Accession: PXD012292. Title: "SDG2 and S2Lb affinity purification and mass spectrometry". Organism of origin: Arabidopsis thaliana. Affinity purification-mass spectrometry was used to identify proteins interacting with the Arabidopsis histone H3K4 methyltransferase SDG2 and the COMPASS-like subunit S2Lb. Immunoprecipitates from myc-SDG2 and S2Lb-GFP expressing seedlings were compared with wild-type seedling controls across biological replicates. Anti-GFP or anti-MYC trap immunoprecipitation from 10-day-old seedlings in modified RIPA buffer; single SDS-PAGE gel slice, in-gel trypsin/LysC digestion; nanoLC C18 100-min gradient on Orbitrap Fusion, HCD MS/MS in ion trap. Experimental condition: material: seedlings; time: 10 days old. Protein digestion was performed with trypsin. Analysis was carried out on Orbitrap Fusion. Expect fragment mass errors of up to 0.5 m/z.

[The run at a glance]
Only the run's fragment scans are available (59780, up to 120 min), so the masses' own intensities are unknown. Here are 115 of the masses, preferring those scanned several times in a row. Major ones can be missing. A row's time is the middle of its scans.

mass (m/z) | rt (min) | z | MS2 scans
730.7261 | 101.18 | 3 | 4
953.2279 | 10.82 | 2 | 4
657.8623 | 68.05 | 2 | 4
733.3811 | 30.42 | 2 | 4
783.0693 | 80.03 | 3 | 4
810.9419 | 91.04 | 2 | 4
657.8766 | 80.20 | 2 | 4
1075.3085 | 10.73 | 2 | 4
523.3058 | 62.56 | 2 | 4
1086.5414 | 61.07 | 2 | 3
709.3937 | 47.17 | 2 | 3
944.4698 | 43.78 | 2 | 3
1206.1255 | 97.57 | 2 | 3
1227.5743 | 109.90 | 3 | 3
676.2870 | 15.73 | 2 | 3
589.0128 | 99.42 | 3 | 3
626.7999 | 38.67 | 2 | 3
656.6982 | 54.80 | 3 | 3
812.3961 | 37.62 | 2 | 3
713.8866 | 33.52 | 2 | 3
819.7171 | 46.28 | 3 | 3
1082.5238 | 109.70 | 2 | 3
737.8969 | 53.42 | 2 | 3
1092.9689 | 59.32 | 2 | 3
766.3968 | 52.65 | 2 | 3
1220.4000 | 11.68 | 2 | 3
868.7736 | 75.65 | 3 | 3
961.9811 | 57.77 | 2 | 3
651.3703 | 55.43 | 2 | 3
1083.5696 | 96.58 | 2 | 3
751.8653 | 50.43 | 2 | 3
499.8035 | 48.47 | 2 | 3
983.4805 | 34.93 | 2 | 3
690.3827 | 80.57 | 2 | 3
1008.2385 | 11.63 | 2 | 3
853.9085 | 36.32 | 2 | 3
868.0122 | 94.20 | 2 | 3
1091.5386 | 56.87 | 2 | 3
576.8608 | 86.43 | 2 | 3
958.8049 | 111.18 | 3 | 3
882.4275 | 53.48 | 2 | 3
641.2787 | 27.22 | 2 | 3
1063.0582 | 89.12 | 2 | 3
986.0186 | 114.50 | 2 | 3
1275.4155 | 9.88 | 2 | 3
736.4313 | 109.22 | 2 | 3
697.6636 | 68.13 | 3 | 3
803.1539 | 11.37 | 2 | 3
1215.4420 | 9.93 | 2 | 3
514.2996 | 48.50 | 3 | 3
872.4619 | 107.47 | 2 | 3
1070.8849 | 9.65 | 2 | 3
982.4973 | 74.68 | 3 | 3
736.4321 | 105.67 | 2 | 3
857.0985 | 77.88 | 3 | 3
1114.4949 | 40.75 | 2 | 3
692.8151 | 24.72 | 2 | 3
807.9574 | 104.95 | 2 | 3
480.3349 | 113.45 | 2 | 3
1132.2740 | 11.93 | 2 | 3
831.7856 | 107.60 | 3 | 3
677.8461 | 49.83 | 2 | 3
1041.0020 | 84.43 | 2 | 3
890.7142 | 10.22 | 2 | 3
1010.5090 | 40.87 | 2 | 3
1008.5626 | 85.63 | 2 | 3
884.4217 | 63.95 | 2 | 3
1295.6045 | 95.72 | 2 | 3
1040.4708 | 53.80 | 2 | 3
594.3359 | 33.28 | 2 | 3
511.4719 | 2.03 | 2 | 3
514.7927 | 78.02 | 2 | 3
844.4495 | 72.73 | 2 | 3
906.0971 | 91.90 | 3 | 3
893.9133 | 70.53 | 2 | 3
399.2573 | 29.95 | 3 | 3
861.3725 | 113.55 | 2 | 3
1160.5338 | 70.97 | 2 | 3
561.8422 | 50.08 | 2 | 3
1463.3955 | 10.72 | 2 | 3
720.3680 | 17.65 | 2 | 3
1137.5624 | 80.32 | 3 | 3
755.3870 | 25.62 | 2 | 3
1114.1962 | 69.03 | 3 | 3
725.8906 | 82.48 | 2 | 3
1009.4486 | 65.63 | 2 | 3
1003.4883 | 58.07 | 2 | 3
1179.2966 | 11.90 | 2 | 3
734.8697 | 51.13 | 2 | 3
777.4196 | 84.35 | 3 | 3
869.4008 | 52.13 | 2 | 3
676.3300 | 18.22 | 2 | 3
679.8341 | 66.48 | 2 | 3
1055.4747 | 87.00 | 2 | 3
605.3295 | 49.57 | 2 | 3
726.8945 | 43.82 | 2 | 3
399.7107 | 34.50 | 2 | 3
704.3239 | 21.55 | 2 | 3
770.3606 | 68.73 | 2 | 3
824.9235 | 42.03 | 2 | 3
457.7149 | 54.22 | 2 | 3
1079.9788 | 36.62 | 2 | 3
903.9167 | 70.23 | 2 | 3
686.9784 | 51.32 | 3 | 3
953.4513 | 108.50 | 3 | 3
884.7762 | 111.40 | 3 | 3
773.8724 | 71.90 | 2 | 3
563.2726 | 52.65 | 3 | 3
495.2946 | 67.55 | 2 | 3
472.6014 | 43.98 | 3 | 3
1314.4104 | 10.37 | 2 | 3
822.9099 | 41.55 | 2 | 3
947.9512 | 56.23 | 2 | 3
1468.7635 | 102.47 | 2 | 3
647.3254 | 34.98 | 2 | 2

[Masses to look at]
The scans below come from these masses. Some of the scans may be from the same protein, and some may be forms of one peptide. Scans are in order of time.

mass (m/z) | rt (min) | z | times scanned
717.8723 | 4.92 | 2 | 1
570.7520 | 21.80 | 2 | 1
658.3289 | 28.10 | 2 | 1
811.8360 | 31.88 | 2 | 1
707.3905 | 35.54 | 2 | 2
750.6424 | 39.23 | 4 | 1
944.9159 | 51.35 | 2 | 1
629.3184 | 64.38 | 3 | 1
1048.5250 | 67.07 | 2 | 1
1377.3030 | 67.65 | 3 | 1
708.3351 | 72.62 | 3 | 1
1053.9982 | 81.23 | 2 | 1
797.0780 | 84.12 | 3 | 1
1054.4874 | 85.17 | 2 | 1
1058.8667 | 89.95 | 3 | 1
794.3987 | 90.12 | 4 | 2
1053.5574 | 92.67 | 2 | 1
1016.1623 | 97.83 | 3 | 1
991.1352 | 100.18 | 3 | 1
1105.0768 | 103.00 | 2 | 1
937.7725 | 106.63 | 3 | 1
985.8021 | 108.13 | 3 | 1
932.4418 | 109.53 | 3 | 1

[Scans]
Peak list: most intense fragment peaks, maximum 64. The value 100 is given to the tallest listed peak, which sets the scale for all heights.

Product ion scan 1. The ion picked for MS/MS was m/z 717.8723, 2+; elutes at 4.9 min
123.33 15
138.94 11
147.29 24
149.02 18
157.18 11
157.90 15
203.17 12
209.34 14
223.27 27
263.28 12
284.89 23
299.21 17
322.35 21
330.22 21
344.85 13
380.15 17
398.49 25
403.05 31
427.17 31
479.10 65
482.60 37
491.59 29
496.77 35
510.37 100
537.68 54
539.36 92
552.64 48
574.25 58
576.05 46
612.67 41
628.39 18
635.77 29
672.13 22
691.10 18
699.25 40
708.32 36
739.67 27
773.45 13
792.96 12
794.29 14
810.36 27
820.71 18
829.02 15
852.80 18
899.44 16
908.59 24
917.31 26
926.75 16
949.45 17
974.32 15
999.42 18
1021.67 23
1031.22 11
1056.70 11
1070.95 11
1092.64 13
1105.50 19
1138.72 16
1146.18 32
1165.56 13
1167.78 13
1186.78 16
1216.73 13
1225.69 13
ID: no reliable match

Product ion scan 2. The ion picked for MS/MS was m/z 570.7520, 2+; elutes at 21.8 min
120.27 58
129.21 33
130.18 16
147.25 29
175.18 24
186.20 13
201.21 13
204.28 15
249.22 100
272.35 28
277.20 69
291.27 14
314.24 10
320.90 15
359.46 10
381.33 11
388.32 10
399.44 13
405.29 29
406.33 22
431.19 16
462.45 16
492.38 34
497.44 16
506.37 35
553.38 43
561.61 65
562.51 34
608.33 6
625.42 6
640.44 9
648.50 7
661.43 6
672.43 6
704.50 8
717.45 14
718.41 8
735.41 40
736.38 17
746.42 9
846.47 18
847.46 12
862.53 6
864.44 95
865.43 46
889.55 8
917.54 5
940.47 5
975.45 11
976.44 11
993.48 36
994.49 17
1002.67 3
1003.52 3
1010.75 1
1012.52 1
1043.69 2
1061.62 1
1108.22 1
ID: FEEW[Oxidation]QNSGK
P(correct): 0.90
Runners-up: none in contention
Protein: Uncharacterized protein (AXX17_At5g42130, A0A178UIR5)
Labelled peaks: y1 = 147.25 | y2 = 204.28 | y3 = 291.27 | y4 = 405.29 | y6 = 735.41 | y7 = 864.44 | y8 = 993.48 | y8++ = 497.44 | b2 = 277.20 | b4 = 608.33 | b5 = 736.38 | b8 = 994.49 | y1-H2O = 129.21 | y2-H2O = 186.20 | y6-H2O = 717.45 | y7-H2O = 846.47 | y8-H2O = 975.45 | a2 = 249.22 | b3-H2O or y4-NH3 = 388.32 | parent-H2O++ = 561.61 | y7 isotope = 865.43

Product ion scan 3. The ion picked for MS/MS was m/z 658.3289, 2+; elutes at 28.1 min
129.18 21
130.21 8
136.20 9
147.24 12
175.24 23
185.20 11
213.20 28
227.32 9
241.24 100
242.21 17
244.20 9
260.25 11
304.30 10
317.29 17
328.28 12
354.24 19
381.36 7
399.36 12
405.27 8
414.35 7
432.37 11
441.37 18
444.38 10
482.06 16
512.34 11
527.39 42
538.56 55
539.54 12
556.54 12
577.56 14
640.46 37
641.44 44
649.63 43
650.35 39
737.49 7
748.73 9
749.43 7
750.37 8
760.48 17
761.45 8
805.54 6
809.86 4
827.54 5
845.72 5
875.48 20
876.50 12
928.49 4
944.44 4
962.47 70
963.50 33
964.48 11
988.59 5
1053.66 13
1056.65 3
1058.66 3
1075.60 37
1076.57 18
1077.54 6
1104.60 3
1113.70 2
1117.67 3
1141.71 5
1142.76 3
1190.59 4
ID: [Delta:H(2)C(2)]-VDISDEAQKER
P(correct): 0.85
Runners-up: none in contention
Protein: Probable elongation factor 1-gamma 2 (At1g57720, Q9FVT2) (or a close relative)
Labelled peaks: y1 = 175.24 | y2 = 304.30 | y3 = 432.37 | y6 = 760.48 | y7 = 875.48 | y8 = 962.47 | y8++ = 482.06 | y9 = 1075.60 | y9++ = 538.56 | y10 = 1190.59 | b2 = 241.24 | b3 = 354.24 | b4 = 441.37 | b10 = 1141.71 | y3-H2O = 414.35 | y8-H2O = 944.44 | y9-NH3 = 1058.66 | a2 = 213.20 | a10 = 1113.70 | parent-H2O++ = 649.63 | y6 isotope = 761.45 | y7 isotope = 876.50 | y8 isotope = 963.50 | y9 isotope = 1076.57 | b10 isotope = 1142.76

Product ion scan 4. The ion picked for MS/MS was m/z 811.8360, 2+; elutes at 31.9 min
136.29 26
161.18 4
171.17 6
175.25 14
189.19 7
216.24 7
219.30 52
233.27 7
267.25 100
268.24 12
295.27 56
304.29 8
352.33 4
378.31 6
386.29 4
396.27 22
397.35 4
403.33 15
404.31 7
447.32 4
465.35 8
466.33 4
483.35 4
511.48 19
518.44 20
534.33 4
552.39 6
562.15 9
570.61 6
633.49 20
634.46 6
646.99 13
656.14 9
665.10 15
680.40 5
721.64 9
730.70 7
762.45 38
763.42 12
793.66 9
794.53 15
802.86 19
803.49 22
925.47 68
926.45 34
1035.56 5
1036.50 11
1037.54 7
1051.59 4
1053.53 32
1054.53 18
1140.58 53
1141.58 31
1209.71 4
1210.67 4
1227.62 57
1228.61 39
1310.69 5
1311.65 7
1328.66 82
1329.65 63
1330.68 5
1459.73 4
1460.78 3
ID: YMTSSQYEDDVER
P(correct): 0.99
Runners-up: none in contention
Protein: Uncharacterized protein (AXX17_At5g42130, A0A178UIR5)
Labelled peaks: y1 = 175.25 | y2 = 304.29 | y3 = 403.33 | y4 = 518.44 | y5 = 633.49 | y6 = 762.45 | y7 = 925.47 | y8 = 1053.53 | y9 = 1140.58 | y10 = 1227.62 | y11 = 1328.66 | y11++ = 665.10 | y12 = 1459.73 | b2 = 295.27 | b3 = 396.27 | b4 = 483.35 | y3-NH3 = 386.29 | y8-H2O = 1035.56 | y8-NH3 = 1036.50 | y10-H2O = 1209.71 | y11-H2O = 1310.69 | y11-NH3 = 1311.65 | y11-H2O++ = 656.14 | y12-H2O++ = 721.64 | b3-H2O = 378.31 | b4-H2O = 465.35 | b5-H2O = 552.39 | b6-H2O = 680.40 | a2 = 267.25 | parent-H2O++ = 802.86 | b3 isotope = 397.35 | y5 isotope = 634.46 | y6 isotope = 763.42 | y7 isotope = 926.45 | y8-NH3 isotope = 1037.54 | y8 isotope = 1054.53 | y9 isotope = 1141.58 | y10 isotope = 1228.61 | y11 isotope = 1329.65 | y12 isotope = 1460.78

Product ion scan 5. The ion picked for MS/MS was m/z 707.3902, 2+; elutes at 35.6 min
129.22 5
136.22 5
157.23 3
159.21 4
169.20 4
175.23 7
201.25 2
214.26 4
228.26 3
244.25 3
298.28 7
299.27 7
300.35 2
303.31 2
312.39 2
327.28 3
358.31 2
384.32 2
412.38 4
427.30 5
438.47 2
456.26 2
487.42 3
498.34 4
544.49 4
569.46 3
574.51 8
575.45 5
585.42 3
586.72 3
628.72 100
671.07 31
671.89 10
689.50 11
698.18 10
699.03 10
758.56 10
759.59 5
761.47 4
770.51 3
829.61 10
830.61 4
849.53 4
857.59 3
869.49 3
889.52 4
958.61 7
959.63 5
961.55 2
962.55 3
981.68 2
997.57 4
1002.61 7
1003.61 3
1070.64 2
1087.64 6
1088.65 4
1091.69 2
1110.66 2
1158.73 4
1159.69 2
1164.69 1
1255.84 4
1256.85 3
ID: SAPAEEAAISALKR
P(correct): 0.99
Runners-up: none in contention
Protein: Probable elongation factor 1-gamma 2 (At1g57720, Q9FVT2)
Labelled peaks: y1 = 175.23 | y2 = 303.31 | y4 = 487.42 | y5 = 574.51 | y7 = 758.56 | y8 = 829.61 | y9 = 958.61 | y10 = 1087.64 | y10++ = 544.49 | y11 = 1158.73 | y12 = 1255.84 | y12++ = 628.72 | b2 = 159.21 | b4 = 327.28 | b5 = 456.26 | b6 = 585.42 | y1-H2O = 157.23 | y10-NH3 = 1070.64 | a3 = 228.26 | a4 = 299.27 | parent-H2O++ = 698.18 | y7 isotope = 759.59 | y8 isotope = 830.61 | y9 isotope = 959.63 | y10 isotope = 1088.65 | y11 isotope = 1159.69 | y12 isotope = 1256.85

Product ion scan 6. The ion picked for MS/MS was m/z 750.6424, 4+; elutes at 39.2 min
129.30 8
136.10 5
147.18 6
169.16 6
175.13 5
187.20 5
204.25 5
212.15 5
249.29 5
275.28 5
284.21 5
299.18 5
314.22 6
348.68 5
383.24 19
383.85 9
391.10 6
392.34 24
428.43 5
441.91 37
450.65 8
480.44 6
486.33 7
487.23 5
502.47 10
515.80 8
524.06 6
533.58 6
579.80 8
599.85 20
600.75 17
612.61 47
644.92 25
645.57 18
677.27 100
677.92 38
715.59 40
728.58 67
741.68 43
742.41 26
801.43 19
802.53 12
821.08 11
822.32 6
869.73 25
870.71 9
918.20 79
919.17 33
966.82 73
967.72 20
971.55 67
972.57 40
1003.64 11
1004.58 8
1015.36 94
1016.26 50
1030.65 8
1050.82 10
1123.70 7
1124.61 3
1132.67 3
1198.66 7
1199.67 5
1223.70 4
ID: RVDAGGASSVAPPPPPPTNVESGGEEVAVKK
P(correct): 0.98
Runners-up: none in contention
Protein: T1N15.25 (Q9LP61)
Labelled peaks: y1 = 147.18 | y2 = 275.28 | y10 = 1003.64 | y10++ = 502.47 | y11 = 1132.67 | y16++ = 821.08 | y17++ = 869.73 | y18++ = 918.20 | y18+++ = 612.61 | y19++ = 966.82 | y19+++ = 644.92 | y20++ = 1015.36 | y20+++ = 677.27 | y21++ = 1050.82 | b7++ = 314.22 | b9 = 801.43 | b11 = 971.55 | b11++ = 486.33 | b9-H2O++ = 392.34 | b11 isotope = 972.57 | y10 isotope = 1004.58

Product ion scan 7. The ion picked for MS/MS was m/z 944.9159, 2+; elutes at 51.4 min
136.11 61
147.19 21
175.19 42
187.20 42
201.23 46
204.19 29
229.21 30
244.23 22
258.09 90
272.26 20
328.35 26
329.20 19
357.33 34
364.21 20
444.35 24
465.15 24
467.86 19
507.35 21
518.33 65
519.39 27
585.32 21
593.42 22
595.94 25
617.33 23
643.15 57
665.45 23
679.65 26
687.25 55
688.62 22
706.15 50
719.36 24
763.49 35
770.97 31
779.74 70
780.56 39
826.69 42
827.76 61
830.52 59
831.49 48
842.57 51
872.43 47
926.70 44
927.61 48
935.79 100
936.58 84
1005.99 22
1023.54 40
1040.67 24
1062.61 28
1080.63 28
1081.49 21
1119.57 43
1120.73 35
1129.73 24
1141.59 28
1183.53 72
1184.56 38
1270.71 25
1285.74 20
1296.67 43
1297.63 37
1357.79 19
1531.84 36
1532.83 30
ID: SLYTQLC[Carbamidomethyl]QDDM[Oxidation]PM[Oxidation]VR
P(correct): 0.99
Runners-up: none in contention
Protein: Serine/threonine-protein phosphatase 2A 65 kDa regulatory subunit A beta isoform (PP2AA2, Q38950)
Labelled peaks: y1 = 175.19 | y4 = 518.33 | y5 = 665.45 | y8 = 1023.54 | y9 = 1183.53 | y10 = 1296.67 | y12++ = 763.49 | b2 = 201.23 | b3 = 364.21 | b5 = 593.42 | parent-H2O++ = 935.79 | imm(Y) = 136.11 | y4 isotope = 519.39 | y9 isotope = 1184.56 | y10 isotope = 1297.63

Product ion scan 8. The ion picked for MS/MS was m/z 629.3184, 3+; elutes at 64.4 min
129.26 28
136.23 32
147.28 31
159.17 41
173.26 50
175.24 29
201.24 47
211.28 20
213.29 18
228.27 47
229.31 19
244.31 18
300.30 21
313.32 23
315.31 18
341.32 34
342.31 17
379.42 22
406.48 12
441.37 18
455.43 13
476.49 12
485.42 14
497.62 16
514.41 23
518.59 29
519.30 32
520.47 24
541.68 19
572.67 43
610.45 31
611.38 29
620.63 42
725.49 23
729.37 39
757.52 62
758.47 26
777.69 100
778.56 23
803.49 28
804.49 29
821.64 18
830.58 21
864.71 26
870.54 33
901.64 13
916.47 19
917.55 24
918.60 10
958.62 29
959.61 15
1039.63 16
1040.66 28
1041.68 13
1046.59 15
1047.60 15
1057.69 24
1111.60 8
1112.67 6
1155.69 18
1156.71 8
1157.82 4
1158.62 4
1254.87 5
ID: ASSSPSDVDGLIFGQIHR
P(correct): 0.99
Runners-up: none in contention
Protein: Uncharacterized protein F17O14.25 (F17O14.25, Q9C9Y2)
Labelled peaks: y1 = 175.24 | y3++ = 213.29 | y5 = 610.45 | y6 = 757.52 | y6++ = 379.42 | y7 = 870.54 | y9 = 1040.66 | y10 = 1155.69 | y11 = 1254.87 | y13++ = 729.37 | y14++ = 777.69 | y16++ = 864.71 | b2 = 159.17 | b3-H2O = 228.27 | b4-H2O = 315.31 | b12-H2O = 1111.60 | y6 isotope = 758.47 | y9 isotope = 1041.68 | b12-H2O isotope = 1112.67 | y10 isotope = 1156.71

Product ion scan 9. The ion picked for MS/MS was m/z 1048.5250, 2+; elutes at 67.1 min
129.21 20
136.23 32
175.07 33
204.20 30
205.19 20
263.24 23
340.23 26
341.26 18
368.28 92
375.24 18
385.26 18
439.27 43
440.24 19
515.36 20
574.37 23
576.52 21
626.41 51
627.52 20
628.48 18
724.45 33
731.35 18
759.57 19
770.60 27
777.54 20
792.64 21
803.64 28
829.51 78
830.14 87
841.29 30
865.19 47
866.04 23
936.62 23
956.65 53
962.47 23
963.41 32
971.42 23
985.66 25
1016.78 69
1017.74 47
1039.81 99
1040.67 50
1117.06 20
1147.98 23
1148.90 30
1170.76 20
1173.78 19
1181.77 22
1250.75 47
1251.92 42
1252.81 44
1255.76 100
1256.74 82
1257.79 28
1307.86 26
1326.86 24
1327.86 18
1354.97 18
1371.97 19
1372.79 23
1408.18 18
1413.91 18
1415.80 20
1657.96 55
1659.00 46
Compared with scan 5, the neutral mass is about 682.27 Da heavier. The peaks in common include scan 5's y1, y5, y8 and y12. Moved by the same mass: scan 5's b2 to 841.29 (b8 here).
ID: M[Oxidation]GYAPFSAPAEEAAISALKR
P(correct): 0.90
Runners-up: none in contention
Protein: Probable elongation factor 1-gamma 2 (At1g57720, Q9FVT2)
Labelled peaks: y1 = 175.07 | y5 = 574.37 | y8 = 829.51 | y12 = 1255.76 | y13 = 1326.86 | y14 = 1413.91 | y16 = 1657.96 | y17++ = 865.19 | b3 = 368.28 | b4 = 439.27 | b7 = 770.60 | b8 = 841.29 | a3 = 340.23 | parent-H2O++ = 1039.81 | imm(Y) = 136.23 | y12 isotope = 1256.74 | y13 isotope = 1327.86 | y16 isotope = 1659.00

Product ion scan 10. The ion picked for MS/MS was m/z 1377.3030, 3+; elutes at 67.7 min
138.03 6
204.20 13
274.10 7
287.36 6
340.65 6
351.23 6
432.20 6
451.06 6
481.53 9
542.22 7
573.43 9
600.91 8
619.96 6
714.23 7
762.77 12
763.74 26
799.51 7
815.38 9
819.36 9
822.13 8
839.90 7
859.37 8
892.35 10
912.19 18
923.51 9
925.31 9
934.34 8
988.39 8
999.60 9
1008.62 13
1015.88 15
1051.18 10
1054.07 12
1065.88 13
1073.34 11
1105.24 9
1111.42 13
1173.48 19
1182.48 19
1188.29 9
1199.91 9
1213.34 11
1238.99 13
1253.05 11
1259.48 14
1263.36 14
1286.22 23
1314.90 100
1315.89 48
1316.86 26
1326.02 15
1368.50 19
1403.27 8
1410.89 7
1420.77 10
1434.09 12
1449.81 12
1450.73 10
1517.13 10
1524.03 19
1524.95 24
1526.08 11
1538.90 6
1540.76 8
ID: TETQ[Deamidated]IYRTSSASSGEESKSDTVMLDLPIEGTELHC[Carbamidomethyl]EK
P(correct): 0.20
Runners-up: TETQIYRTSSASSGEESKSDTVMLDLPIEGTELHC[Carbamidomethyl]EK with an M+1 precursor [0.10]
A deamidated peptide is hard to tell from a heavier isotope of the unmodified one.
Protein: Protein REDUCED CHLOROPLAST COVERAGE 3 (REC3, F4HZK4), if the peptide is right
Labelled peaks (first sequence): y4 = 573.43 | y4++ = 287.36 | y6 = 815.38 | y13 = 1540.76 | y27+++ = 988.39 | b19++ = 1015.88 | b20++ = 1073.34 | b22++ = 1173.48 | b23++ = 1238.99

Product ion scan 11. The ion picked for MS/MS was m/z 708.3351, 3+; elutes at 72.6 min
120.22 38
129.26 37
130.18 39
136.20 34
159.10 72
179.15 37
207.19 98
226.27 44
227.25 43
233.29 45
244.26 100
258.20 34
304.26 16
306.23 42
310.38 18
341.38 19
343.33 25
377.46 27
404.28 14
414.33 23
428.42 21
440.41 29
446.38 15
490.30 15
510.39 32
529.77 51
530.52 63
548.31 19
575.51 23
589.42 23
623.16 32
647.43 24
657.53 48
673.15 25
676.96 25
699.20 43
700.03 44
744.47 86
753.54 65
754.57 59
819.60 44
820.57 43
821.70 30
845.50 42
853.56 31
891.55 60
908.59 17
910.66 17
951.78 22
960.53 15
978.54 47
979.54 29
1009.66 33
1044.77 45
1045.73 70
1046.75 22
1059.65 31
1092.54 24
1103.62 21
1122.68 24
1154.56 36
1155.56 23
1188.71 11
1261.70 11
ID: VWGVM[Oxidation]GAQWNSFSGC[Carbamidomethyl]PVPK
P(correct): 0.99
Runners-up: none in contention
Protein: Uncharacterized protein (AXX17_At5g42130, A0A178UIR5)
Labelled peaks: y2 = 244.26 | y3 = 343.33 | y4 = 440.41 | y6 = 657.53 | y7 = 744.47 | y8 = 891.55 | y8++ = 446.38 | y9 = 978.54 | y10 = 1092.54 | b5 = 589.42 | b8 = 845.50 | y1-H2O = 129.26 | y2-H2O = 226.27 | y9-H2O = 960.53 | y11-NH3 = 1261.70 | y17-H2O++ = 910.66 | b14-H2O++ = 753.54 | a2 = 258.20 | a4 = 414.33 | imm(F) = 120.22 | imm(W) = 159.10 | y9 isotope = 979.54

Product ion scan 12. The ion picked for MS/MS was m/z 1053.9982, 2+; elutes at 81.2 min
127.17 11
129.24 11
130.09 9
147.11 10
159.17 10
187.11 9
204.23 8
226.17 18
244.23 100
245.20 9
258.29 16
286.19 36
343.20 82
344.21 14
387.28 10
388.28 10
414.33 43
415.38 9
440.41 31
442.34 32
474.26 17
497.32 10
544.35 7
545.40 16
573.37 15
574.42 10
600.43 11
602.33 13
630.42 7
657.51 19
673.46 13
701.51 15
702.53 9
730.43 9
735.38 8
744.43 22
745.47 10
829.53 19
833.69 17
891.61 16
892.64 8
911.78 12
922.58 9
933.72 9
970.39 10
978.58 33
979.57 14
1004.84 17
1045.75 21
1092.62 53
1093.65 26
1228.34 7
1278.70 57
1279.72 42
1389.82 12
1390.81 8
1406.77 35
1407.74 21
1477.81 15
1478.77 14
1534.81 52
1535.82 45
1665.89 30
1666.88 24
Relative to scan 11, the neutral mass is about 16.00 Da lighter. Shared peaks include scan 11's y2, y4, y6, y7, y8, y9 and y10. Moved by the same mass: scan 11's b5 to 573.37, b8 to 829.53.
ID: VWGVMGAQWNSFSGC[Carbamidomethyl]PVPK
P(correct): 0.99
Runners-up: none in contention
Protein: Uncharacterized protein (AXX17_At5g42130, A0A178UIR5)
Labelled peaks: y1 = 147.11 | y2 = 244.23 | y4 = 440.41 | y5 = 600.43 | y6 = 657.51 | y7 = 744.43 | y8 = 891.61 | y9 = 978.58 | y10 = 1092.62 | y11 = 1278.70 | y12 = 1406.77 | y13 = 1477.81 | y14 = 1534.81 | y15 = 1665.89 | y15++ = 833.69 | y17++ = 911.78 | y18++ = 1004.84 | b2 = 286.19 | b4 = 442.34 | b5 = 573.37 | b6 = 630.42 | b7 = 701.51 | b8 = 829.53 | y1-H2O = 129.24 | y2-H2O = 226.17 | y12-NH3 = 1389.82 | y13-H2O++ = 730.43 | a2 = 258.29 | a4 = 414.33 | a5 = 545.40 | a6 = 602.33 | a7 = 673.46 | b3 or y3 = 343.20 | imm(W) = 159.17 | b7 isotope = 702.53 | y7 isotope = 745.47 | y8 isotope = 892.64 | y9 isotope = 979.57 | y10 isotope = 1093.65 | y11 isotope = 1279.72 | y12-NH3 isotope = 1390.81 | y12 isotope = 1407.74 | y13 isotope = 1478.77 | y14 isotope = 1535.82 | y15 isotope = 1666.88

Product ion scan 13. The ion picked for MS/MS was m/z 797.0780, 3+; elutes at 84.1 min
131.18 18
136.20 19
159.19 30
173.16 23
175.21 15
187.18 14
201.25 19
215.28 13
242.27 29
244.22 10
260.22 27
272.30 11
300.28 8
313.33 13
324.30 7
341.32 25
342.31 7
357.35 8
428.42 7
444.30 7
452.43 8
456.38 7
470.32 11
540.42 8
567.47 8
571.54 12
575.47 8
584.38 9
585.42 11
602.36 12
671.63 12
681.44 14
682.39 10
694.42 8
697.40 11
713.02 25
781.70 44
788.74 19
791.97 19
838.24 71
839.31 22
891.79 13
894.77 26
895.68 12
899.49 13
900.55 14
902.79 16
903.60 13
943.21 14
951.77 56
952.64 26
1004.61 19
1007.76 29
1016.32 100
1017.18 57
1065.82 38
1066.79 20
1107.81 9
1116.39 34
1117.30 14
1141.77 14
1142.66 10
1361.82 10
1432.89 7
ID: SATVENLIEAGYHSW[Oxidation]SNLLLR
P(correct): 0.65
Runners-up: none in contention
Protein: Uncharacterized protein (AXX17_At5g42130, A0A178UIR5), if the peptide is right
Labelled peaks: y1 = 175.21 | y3++ = 201.25 | y8 = 1004.61 | y9 = 1141.77 | y9++ = 571.54 | y11 = 1361.82 | y11++ = 681.44 | y12 = 1432.89 | y13++ = 781.70 | y15++ = 894.77 | y16++ = 951.77 | y17++ = 1016.32 | y18++ = 1065.82 | y19++ = 1116.39 | b2 = 159.19 | b3 = 260.22 | b6 = 602.36 | y7-H2O = 899.49 | y7-NH3 = 900.55 | b3-H2O = 242.27 | b4-H2O = 341.32 | b5-H2O = 470.32 | b6-H2O = 584.38 | b6-NH3 = 585.42 | a2 = 131.18 | b7-H2O or y6-H2O = 697.40 | y14++ or b15++ = 838.24 | imm(Y) = 136.20 | y9 isotope = 1142.66

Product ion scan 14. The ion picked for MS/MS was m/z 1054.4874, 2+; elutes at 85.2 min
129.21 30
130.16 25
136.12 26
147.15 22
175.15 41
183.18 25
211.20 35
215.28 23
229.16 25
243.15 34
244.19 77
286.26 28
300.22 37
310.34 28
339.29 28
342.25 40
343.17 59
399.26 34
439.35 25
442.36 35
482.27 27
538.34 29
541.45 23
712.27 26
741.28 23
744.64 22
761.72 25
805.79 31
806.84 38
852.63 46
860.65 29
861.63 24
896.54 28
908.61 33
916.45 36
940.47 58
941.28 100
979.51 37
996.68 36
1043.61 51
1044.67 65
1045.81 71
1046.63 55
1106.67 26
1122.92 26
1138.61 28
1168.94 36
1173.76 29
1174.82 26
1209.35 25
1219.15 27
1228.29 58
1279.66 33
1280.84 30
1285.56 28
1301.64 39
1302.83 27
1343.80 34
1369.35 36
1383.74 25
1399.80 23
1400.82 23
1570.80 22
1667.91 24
ID: unidentified

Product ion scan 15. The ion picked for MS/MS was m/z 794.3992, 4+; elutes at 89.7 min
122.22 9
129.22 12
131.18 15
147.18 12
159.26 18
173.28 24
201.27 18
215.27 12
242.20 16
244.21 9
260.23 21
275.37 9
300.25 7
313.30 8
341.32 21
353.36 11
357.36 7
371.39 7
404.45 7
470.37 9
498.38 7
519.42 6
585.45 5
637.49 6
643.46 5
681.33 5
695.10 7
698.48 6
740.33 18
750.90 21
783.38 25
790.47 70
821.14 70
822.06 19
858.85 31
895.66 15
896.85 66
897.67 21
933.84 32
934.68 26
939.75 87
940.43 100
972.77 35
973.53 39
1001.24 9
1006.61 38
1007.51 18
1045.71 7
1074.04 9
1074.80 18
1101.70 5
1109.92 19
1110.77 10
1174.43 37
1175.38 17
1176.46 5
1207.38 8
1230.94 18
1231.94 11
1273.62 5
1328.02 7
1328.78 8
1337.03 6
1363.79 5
ID: SATVENLIEAGYHSWSNLLLRGEDDEKK
P(correct): 0.99
Runners-up: none in contention
Protein: Uncharacterized protein (AXX17_At5g42130, A0A178UIR5)
Labelled peaks: y1 = 147.18 | y2 = 275.37 | y3 = 404.45 | y4 = 519.42 | y15++ = 895.66 | y17++ = 1045.71 | y18++ = 1074.04 | y19++ = 1109.92 | y19+++ = 740.33 | y20++ = 1174.43 | y20+++ = 783.38 | y21++ = 1230.94 | y22+++ = 858.85 | y23+++ = 896.85 | y24+++ = 939.75 | y25+++ = 972.77 | y26+++ = 1006.61 | b24++ = 1328.78 | b3-H2O = 242.20 | b4-H2O = 341.32 | b6-NH3 = 585.45 | b7-NH3 = 698.48 | b9-NH3 = 940.43 | a2 = 131.18 | y1-H2O or y2-H2O++ = 129.22 | b3 or y4++ = 260.23 | b5-H2O or b9-H2O++ = 470.37 | y21+++ or b15-H2O++ = 821.14

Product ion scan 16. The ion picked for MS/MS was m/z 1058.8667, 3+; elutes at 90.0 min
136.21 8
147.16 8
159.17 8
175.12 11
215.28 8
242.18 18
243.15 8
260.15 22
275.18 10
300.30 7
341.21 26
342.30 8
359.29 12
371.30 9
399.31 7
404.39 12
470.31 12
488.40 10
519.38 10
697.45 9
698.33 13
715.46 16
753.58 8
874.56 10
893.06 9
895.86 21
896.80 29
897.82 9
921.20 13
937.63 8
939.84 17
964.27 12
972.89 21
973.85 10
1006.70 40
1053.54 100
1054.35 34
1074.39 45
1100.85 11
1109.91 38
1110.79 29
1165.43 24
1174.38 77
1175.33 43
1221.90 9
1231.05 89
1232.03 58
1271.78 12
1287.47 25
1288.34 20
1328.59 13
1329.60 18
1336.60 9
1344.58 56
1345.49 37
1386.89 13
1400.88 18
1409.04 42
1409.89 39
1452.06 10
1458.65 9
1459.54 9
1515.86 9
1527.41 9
Same neutral mass as scan 15, at another charge and at about the same time. Recurring here: scan 15's y15++, y18++, y19++, y20++, y21++, y23+++, y24+++ and y25+++.
ID: SATVENLIEAGYHSWSNLLLRGEDDEKK
P(correct): 0.99
Runners-up: none in contention
Protein: Uncharacterized protein (AXX17_At5g42130, A0A178UIR5)
Labelled peaks: y1 = 147.16 | y2 = 275.18 | y3 = 404.39 | y4 = 519.38 | y15++ = 895.86 | y16++ = 964.27 | y18++ = 1074.39 | y19++ = 1109.91 | y20++ = 1174.38 | y21++ = 1231.05 | y22++ = 1287.47 | y23++ = 1344.58 | y23+++ = 896.80 | y24++ = 1409.04 | y24+++ = 939.84 | y25++ = 1458.65 | y25+++ = 972.89 | b3 = 260.15 | b4 = 359.29 | b5 = 488.40 | b7 = 715.46 | b24++ = 1328.59 | b3-H2O = 242.18 | b4-H2O = 341.21 | b5-H2O = 470.31 | b7-NH3 = 698.33 | b7-H2O or y17+++ = 697.45 | imm(Y) = 136.21

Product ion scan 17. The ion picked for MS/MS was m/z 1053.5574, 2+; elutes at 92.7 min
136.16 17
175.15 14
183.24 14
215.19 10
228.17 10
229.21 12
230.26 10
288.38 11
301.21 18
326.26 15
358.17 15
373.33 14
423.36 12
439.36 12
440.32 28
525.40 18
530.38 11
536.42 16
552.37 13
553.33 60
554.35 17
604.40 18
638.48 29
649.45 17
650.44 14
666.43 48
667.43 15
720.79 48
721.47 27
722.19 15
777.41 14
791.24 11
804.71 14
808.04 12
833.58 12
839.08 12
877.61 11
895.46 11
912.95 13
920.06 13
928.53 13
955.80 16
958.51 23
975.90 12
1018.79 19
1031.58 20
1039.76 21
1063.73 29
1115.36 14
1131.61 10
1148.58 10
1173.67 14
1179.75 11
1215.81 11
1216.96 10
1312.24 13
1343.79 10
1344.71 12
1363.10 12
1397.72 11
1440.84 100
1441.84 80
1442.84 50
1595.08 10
ID: NPLDLLPPSPMVLDDWKR
P(correct): 0.90
Runners-up: none in contention
Protein: Probable elongation factor 1-gamma 2 (At1g57720, Q9FVT2) (or a close relative)
Labelled peaks: y1 = 175.15 | y4 = 604.40 | y11 = 1343.79 | y12 = 1440.84 | y12++ = 720.79 | y13++ = 777.41 | b4 = 440.32 | b5 = 553.33 | b6 = 666.43 | b4-NH3 = 423.36 | b5-NH3 = 536.42 | b6-NH3 = 649.45 | a5 = 525.40 | a6 = 638.48 | b5 isotope = 554.35 | b6 isotope = 667.43 | y12 isotope = 1441.84

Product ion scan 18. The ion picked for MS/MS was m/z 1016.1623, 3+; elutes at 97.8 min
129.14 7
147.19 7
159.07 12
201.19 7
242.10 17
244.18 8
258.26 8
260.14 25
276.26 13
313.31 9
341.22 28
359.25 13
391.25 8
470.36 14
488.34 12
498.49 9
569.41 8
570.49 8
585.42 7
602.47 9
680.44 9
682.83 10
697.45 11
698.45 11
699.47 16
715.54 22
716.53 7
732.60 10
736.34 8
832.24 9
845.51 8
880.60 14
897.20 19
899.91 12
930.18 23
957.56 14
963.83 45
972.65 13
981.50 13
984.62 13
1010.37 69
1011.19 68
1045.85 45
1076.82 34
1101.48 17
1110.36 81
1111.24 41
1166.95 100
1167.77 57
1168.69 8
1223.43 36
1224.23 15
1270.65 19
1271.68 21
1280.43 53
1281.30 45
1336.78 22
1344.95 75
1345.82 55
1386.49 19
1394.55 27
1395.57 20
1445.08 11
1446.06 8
Relative to scan 15, this peptide measures about 128.10 Da lighter. Recurring here: that scan's y1. Moved by the same mass, divided by the ion's charge: scan 15's y3 to 276.26 (y2 here), y4 to 391.25 (y3 here), y17++ to 981.50 (y16++ here), y19++ to 1045.85 (y18++ here), y20++ to 1110.36 (y19++ here).
ID: SATVENLIEAGYHSWSNLLLRGEDDEK
P(correct): 0.99
Runners-up: none in contention
Protein: Uncharacterized protein (AXX17_At5g42130, A0A178UIR5)
Labelled peaks: y1 = 147.19 | y2 = 276.26 | y3 = 391.25 | y15++ = 899.91 | y16++ = 981.50 | y18++ = 1045.85 | y19++ = 1110.36 | y20++ = 1166.95 | y21++ = 1223.43 | y22++ = 1280.43 | y23++ = 1344.95 | y24++ = 1394.55 | y25++ = 1445.08 | y25+++ = 963.83 | b3 = 260.14 | b4 = 359.25 | b5 = 488.34 | b6 = 602.47 | b7 = 715.54 | b9 = 957.56 | b25++ = 1386.49 | y1-H2O = 129.14 | y16-H2O++ = 972.65 | b3-H2O = 242.10 | b4-H2O = 341.22 | b7-H2O or y18+++ = 697.45 | y24+++ or b17++ = 930.18 | b7 isotope = 716.53

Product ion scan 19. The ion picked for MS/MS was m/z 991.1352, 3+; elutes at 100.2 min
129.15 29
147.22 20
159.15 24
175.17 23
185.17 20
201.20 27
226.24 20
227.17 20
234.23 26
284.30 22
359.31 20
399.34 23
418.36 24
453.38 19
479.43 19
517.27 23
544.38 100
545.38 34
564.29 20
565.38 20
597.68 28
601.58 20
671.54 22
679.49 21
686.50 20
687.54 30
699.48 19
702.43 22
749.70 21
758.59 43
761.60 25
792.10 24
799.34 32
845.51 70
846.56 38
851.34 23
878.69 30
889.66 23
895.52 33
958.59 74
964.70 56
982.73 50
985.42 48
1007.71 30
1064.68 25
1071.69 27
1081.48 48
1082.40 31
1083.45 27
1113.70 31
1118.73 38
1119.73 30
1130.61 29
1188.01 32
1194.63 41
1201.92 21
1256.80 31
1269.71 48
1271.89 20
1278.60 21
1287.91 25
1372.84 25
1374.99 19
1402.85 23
ID: KTC[Carbamidomethyl]DGM[Oxidation]DAWIFDIDDTLLSTIPYHK
P(correct): 0.99
Runners-up: none in contention
Protein: Uncharacterized protein (AXX17_At5g42130, A0A178UIR5)
Labelled peaks: y1 = 147.22 | y2 = 284.30 | y4 = 544.38 | y7 = 845.51 | y8 = 958.59 | y9 = 1071.69 | y11 = 1287.91 | y12 = 1402.85 | y15++ = 889.66 | b8 = 895.52 | b9 = 1081.48 | b10 = 1194.63 | b11++ = 671.54 | b17++ = 1007.71 | y1-H2O = 129.15 | y11-H2O = 1269.71 | y6 or y13++ = 758.59 | parent-H2O+++ = 985.42 | imm(W) = 159.15 | y4 isotope = 545.38 | y7 isotope = 846.56 | b9 isotope = 1082.40

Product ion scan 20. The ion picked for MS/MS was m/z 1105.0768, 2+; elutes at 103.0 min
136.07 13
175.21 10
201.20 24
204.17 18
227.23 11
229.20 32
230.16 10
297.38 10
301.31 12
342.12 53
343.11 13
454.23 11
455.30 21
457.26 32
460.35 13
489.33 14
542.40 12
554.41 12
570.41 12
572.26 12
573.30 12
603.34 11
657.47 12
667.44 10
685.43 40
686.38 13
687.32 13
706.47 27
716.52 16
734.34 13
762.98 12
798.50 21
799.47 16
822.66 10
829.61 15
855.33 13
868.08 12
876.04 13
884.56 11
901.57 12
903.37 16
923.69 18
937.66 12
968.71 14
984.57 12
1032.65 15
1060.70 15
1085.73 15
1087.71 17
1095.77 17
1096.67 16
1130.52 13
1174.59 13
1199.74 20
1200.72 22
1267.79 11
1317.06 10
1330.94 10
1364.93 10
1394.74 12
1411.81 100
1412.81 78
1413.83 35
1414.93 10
ID: DILIDDLPDGGANALNLNSLR
P(correct): 0.99
Runners-up: none in contention
Protein: Protein REDUCED CHLOROPLAST COVERAGE 3 (REC3, F4HZK4)
Labelled peaks: y1 = 175.21 | y4 = 489.33 | y6 = 716.52 | y7 = 829.61 | y10 = 1085.73 | y12 = 1199.74 | y14 = 1411.81 | y14++ = 706.47 | y15++ = 762.98 | b2 = 229.20 | b3 = 342.12 | b4 = 455.30 | b5 = 570.41 | b6 = 685.43 | b7 = 798.50 | y14-NH3 = 1394.74 | b6-H2O = 667.44 | a2 = 201.20 | a5 = 542.40 | a6 = 657.47 | b6 isotope = 686.38 | y14 isotope = 1412.81

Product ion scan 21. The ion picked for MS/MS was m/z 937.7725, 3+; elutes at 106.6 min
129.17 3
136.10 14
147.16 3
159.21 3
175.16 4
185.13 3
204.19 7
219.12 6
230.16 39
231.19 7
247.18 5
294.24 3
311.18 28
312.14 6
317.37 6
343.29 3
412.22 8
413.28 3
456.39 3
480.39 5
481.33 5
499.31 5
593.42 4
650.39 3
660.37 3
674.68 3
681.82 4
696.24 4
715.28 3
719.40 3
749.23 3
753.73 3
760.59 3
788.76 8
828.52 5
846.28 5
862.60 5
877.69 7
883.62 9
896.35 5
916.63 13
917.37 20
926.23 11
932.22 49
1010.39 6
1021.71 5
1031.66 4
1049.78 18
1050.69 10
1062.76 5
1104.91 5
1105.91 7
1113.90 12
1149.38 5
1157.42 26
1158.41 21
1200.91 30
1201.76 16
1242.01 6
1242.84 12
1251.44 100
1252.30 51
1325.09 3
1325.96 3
ID: YM[Oxidation]TSSQYEDDVERAVDEAILYLGK
P(correct): 0.99
Runners-up: none in contention
Protein: Uncharacterized protein (AXX17_At5g42130, A0A178UIR5)
Labelled peaks: y1 = 147.16 | y2 = 204.19 | y3 = 317.37 | y3++ = 159.21 | y4 = 480.39 | y5 = 593.42 | y9 = 1021.71 | y12++ = 674.68 | y14++ = 788.76 | y18++ = 1049.78 | y19++ = 1113.90 | y20++ = 1157.42 | y21++ = 1200.91 | y22++ = 1251.44 | y23+++ = 883.62 | b2 = 311.18 | b3 = 412.22 | b4 = 499.31 | y1-H2O = 129.17 | y7-NH3 = 760.59 | b4-H2O = 481.33 | b6-H2O = 696.24 | parent-H2O+++ = 932.22 | imm(Y) = 136.10 | b3 isotope = 413.28

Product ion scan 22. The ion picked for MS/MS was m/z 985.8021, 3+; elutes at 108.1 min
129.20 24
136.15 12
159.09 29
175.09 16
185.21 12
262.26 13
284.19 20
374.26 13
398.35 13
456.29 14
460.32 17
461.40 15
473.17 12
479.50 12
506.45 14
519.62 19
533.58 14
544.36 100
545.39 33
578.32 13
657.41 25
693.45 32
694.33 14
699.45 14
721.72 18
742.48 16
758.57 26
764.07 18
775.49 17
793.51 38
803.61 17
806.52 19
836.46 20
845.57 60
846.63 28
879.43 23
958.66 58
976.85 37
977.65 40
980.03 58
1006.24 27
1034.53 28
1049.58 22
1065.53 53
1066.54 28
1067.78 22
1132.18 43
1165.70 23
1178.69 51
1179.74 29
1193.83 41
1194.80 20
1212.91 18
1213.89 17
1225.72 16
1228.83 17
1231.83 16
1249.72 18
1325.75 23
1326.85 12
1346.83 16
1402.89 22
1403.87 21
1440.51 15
Compared with scan 19, this peptide measures about 16.00 Da lighter. Recurring here: scan 19's y2, y4, y7, y8 and y12. Moved by the same mass: that scan's b8 to 879.43, b9 to 1065.53, b10 to 1178.69.
ID: KTC[Carbamidomethyl]DGMDAWIFDIDDTLLSTIPYHK
P(correct): 0.99
Runners-up: none in contention
Protein: Uncharacterized protein (AXX17_At5g42130, A0A178UIR5)
Labelled peaks: y2 = 284.19 | y4 = 544.36 | y5 = 657.41 | y6 = 758.57 | y7 = 845.57 | y8 = 958.66 | y12 = 1402.89 | y19++ = 1132.18 | b8 = 879.43 | b9 = 1065.53 | b9++ = 533.58 | b10 = 1178.69 | b11 = 1325.75 | y1-H2O = 129.20 | b6 or y17+++ = 693.45 | parent-H2O+++ = 980.03 | imm(Y) = 136.15 | imm(W) = 159.09 | y4 isotope = 545.39 | y7 isotope = 846.63 | b9 isotope = 1066.54 | b10 isotope = 1179.74 | b11 isotope = 1326.85 | y12 isotope = 1403.87

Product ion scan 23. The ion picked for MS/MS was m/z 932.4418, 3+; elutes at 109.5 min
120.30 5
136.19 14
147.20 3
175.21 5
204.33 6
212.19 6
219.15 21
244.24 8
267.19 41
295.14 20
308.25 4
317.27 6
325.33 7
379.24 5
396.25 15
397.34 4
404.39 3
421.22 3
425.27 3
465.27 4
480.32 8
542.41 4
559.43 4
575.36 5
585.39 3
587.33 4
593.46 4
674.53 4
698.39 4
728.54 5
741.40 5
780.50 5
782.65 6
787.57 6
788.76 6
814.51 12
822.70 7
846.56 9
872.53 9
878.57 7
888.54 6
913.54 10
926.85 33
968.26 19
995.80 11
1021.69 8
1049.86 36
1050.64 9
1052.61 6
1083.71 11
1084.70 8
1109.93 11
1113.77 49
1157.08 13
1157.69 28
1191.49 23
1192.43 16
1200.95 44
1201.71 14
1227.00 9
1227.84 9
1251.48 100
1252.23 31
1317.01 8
Against scan 21, the neutral mass is about 15.99 Da lighter. The peaks in common include that scan's y9, y12++, y14++, y18++, y19++, y20++, y21++ and y22++. Moved by the same mass: scan 21's b2 to 295.14, b3 to 396.25.
ID: YMTSSQYEDDVERAVDEAILYLGK
P(correct): 0.99
Runners-up: none in contention
Protein: Uncharacterized protein (AXX17_At5g42130, A0A178UIR5)
Labelled peaks: y1 = 147.20 | y2 = 204.33 | y3 = 317.27 | y4 = 480.32 | y5 = 593.46 | y9 = 1021.69 | y11 = 1191.49 | y12++ = 674.53 | y14++ = 788.76 | y17++ = 968.26 | y18++ = 1049.86 | y19++ = 1113.77 | y20++ = 1157.08 | y21++ = 1200.95 | y22++ = 1251.48 | b2 = 295.14 | b3 = 396.25 | b6 = 698.39 | y5-H2O = 575.36 | b4-H2O = 465.27 | a2 = 267.19 | parent-H2O+++ = 926.85 | imm(Y) = 136.19 | b3 isotope = 397.34 | y11 isotope = 1192.43

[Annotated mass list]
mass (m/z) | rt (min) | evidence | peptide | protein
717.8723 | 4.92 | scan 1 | no label | -
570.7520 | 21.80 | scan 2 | FEEW[Oxidation]QNSGK | Uncharacterized protein (A0A178UIR5)
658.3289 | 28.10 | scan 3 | [Delta:H(2)C(2)]-VDISDEAQKER | At1g57720 (or a close relative)
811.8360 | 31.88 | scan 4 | YMTSSQYEDDVER | Uncharacterized protein (A0A178UIR5)
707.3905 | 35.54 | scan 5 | SAPAEEAAISALKR | At1g57720
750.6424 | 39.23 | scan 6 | RVDAGGASSVAPPPPPPTNVESGGEEVAVKK | T1N15.25 (Q9LP61)
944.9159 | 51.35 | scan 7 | SLYTQLC[Carbamidomethyl]QDDM[Oxidation]PM[Oxidation]VR | PP2AA2
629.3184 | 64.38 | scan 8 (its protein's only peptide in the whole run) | ASSSPSDVDGLIFGQIHR | F17O14.25 (rests on one peptide)
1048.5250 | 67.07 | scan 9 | M[Oxidation]GYAPFSAPAEEAAISALKR | At1g57720
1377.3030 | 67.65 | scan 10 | TETQ[Deamidated]IYRTSSASSGEESKSDTVMLDLPIEGTELHC[Carbamidomethyl]EK (only a guess) | REC3, if the peptide is right
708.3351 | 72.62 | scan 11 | VWGVM[Oxidation]GAQWNSFSGC[Carbamidomethyl]PVPK | Uncharacterized protein (A0A178UIR5)
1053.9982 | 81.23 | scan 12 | VWGVMGAQWNSFSGC[Carbamidomethyl]PVPK | Uncharacterized protein (A0A178UIR5)
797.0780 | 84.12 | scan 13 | SATVENLIEAGYHSW[Oxidation]SNLLLR (uncertain) | Uncharacterized protein (A0A178UIR5), if the peptide is right
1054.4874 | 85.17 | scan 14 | no label | -
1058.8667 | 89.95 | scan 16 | SATVENLIEAGYHSWSNLLLRGEDDEKK | Uncharacterized protein (A0A178UIR5)
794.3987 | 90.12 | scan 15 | SATVENLIEAGYHSWSNLLLRGEDDEKK | Uncharacterized protein (A0A178UIR5)
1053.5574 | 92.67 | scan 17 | NPLDLLPPSPMVLDDWKR | At1g57720 (or a close relative)
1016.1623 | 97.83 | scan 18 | SATVENLIEAGYHSWSNLLLRGEDDEK | Uncharacterized protein (A0A178UIR5)
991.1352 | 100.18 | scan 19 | KTC[Carbamidomethyl]DGM[Oxidation]DAWIFDIDDTLLSTIPYHK | Uncharacterized protein (A0A178UIR5)
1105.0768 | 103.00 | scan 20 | DILIDDLPDGGANALNLNSLR | REC3
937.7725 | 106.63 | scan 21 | YM[Oxidation]TSSQYEDDVERAVDEAILYLGK | Uncharacterized protein (A0A178UIR5)
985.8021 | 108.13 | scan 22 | KTC[Carbamidomethyl]DGMDAWIFDIDDTLLSTIPYHK | Uncharacterized protein (A0A178UIR5)
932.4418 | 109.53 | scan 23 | YMTSSQYEDDVERAVDEAILYLGK | Uncharacterized protein (A0A178UIR5)

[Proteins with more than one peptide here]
- Scans 2, 4, 11, 12, 15, 16, 18, 19, 21, 22 and 23: 7 peptides of Uncharacterized protein (AXX17_At5g42130, A0A178UIR5). These scans cover residues 85-108, 114-138, 153-161, 194-221 and 241-259 of its 272 residues. Scan 13 may belong here too.
- Scans 3, 5, 9 and 17: 4 peptides of Probable elongation factor 1-gamma 2 (At1g57720, Q9FVT2). These scans cover residues 117-136, 255-272 and 380-390 of its 413 residues. 2 of the peptides could also come from a close relative.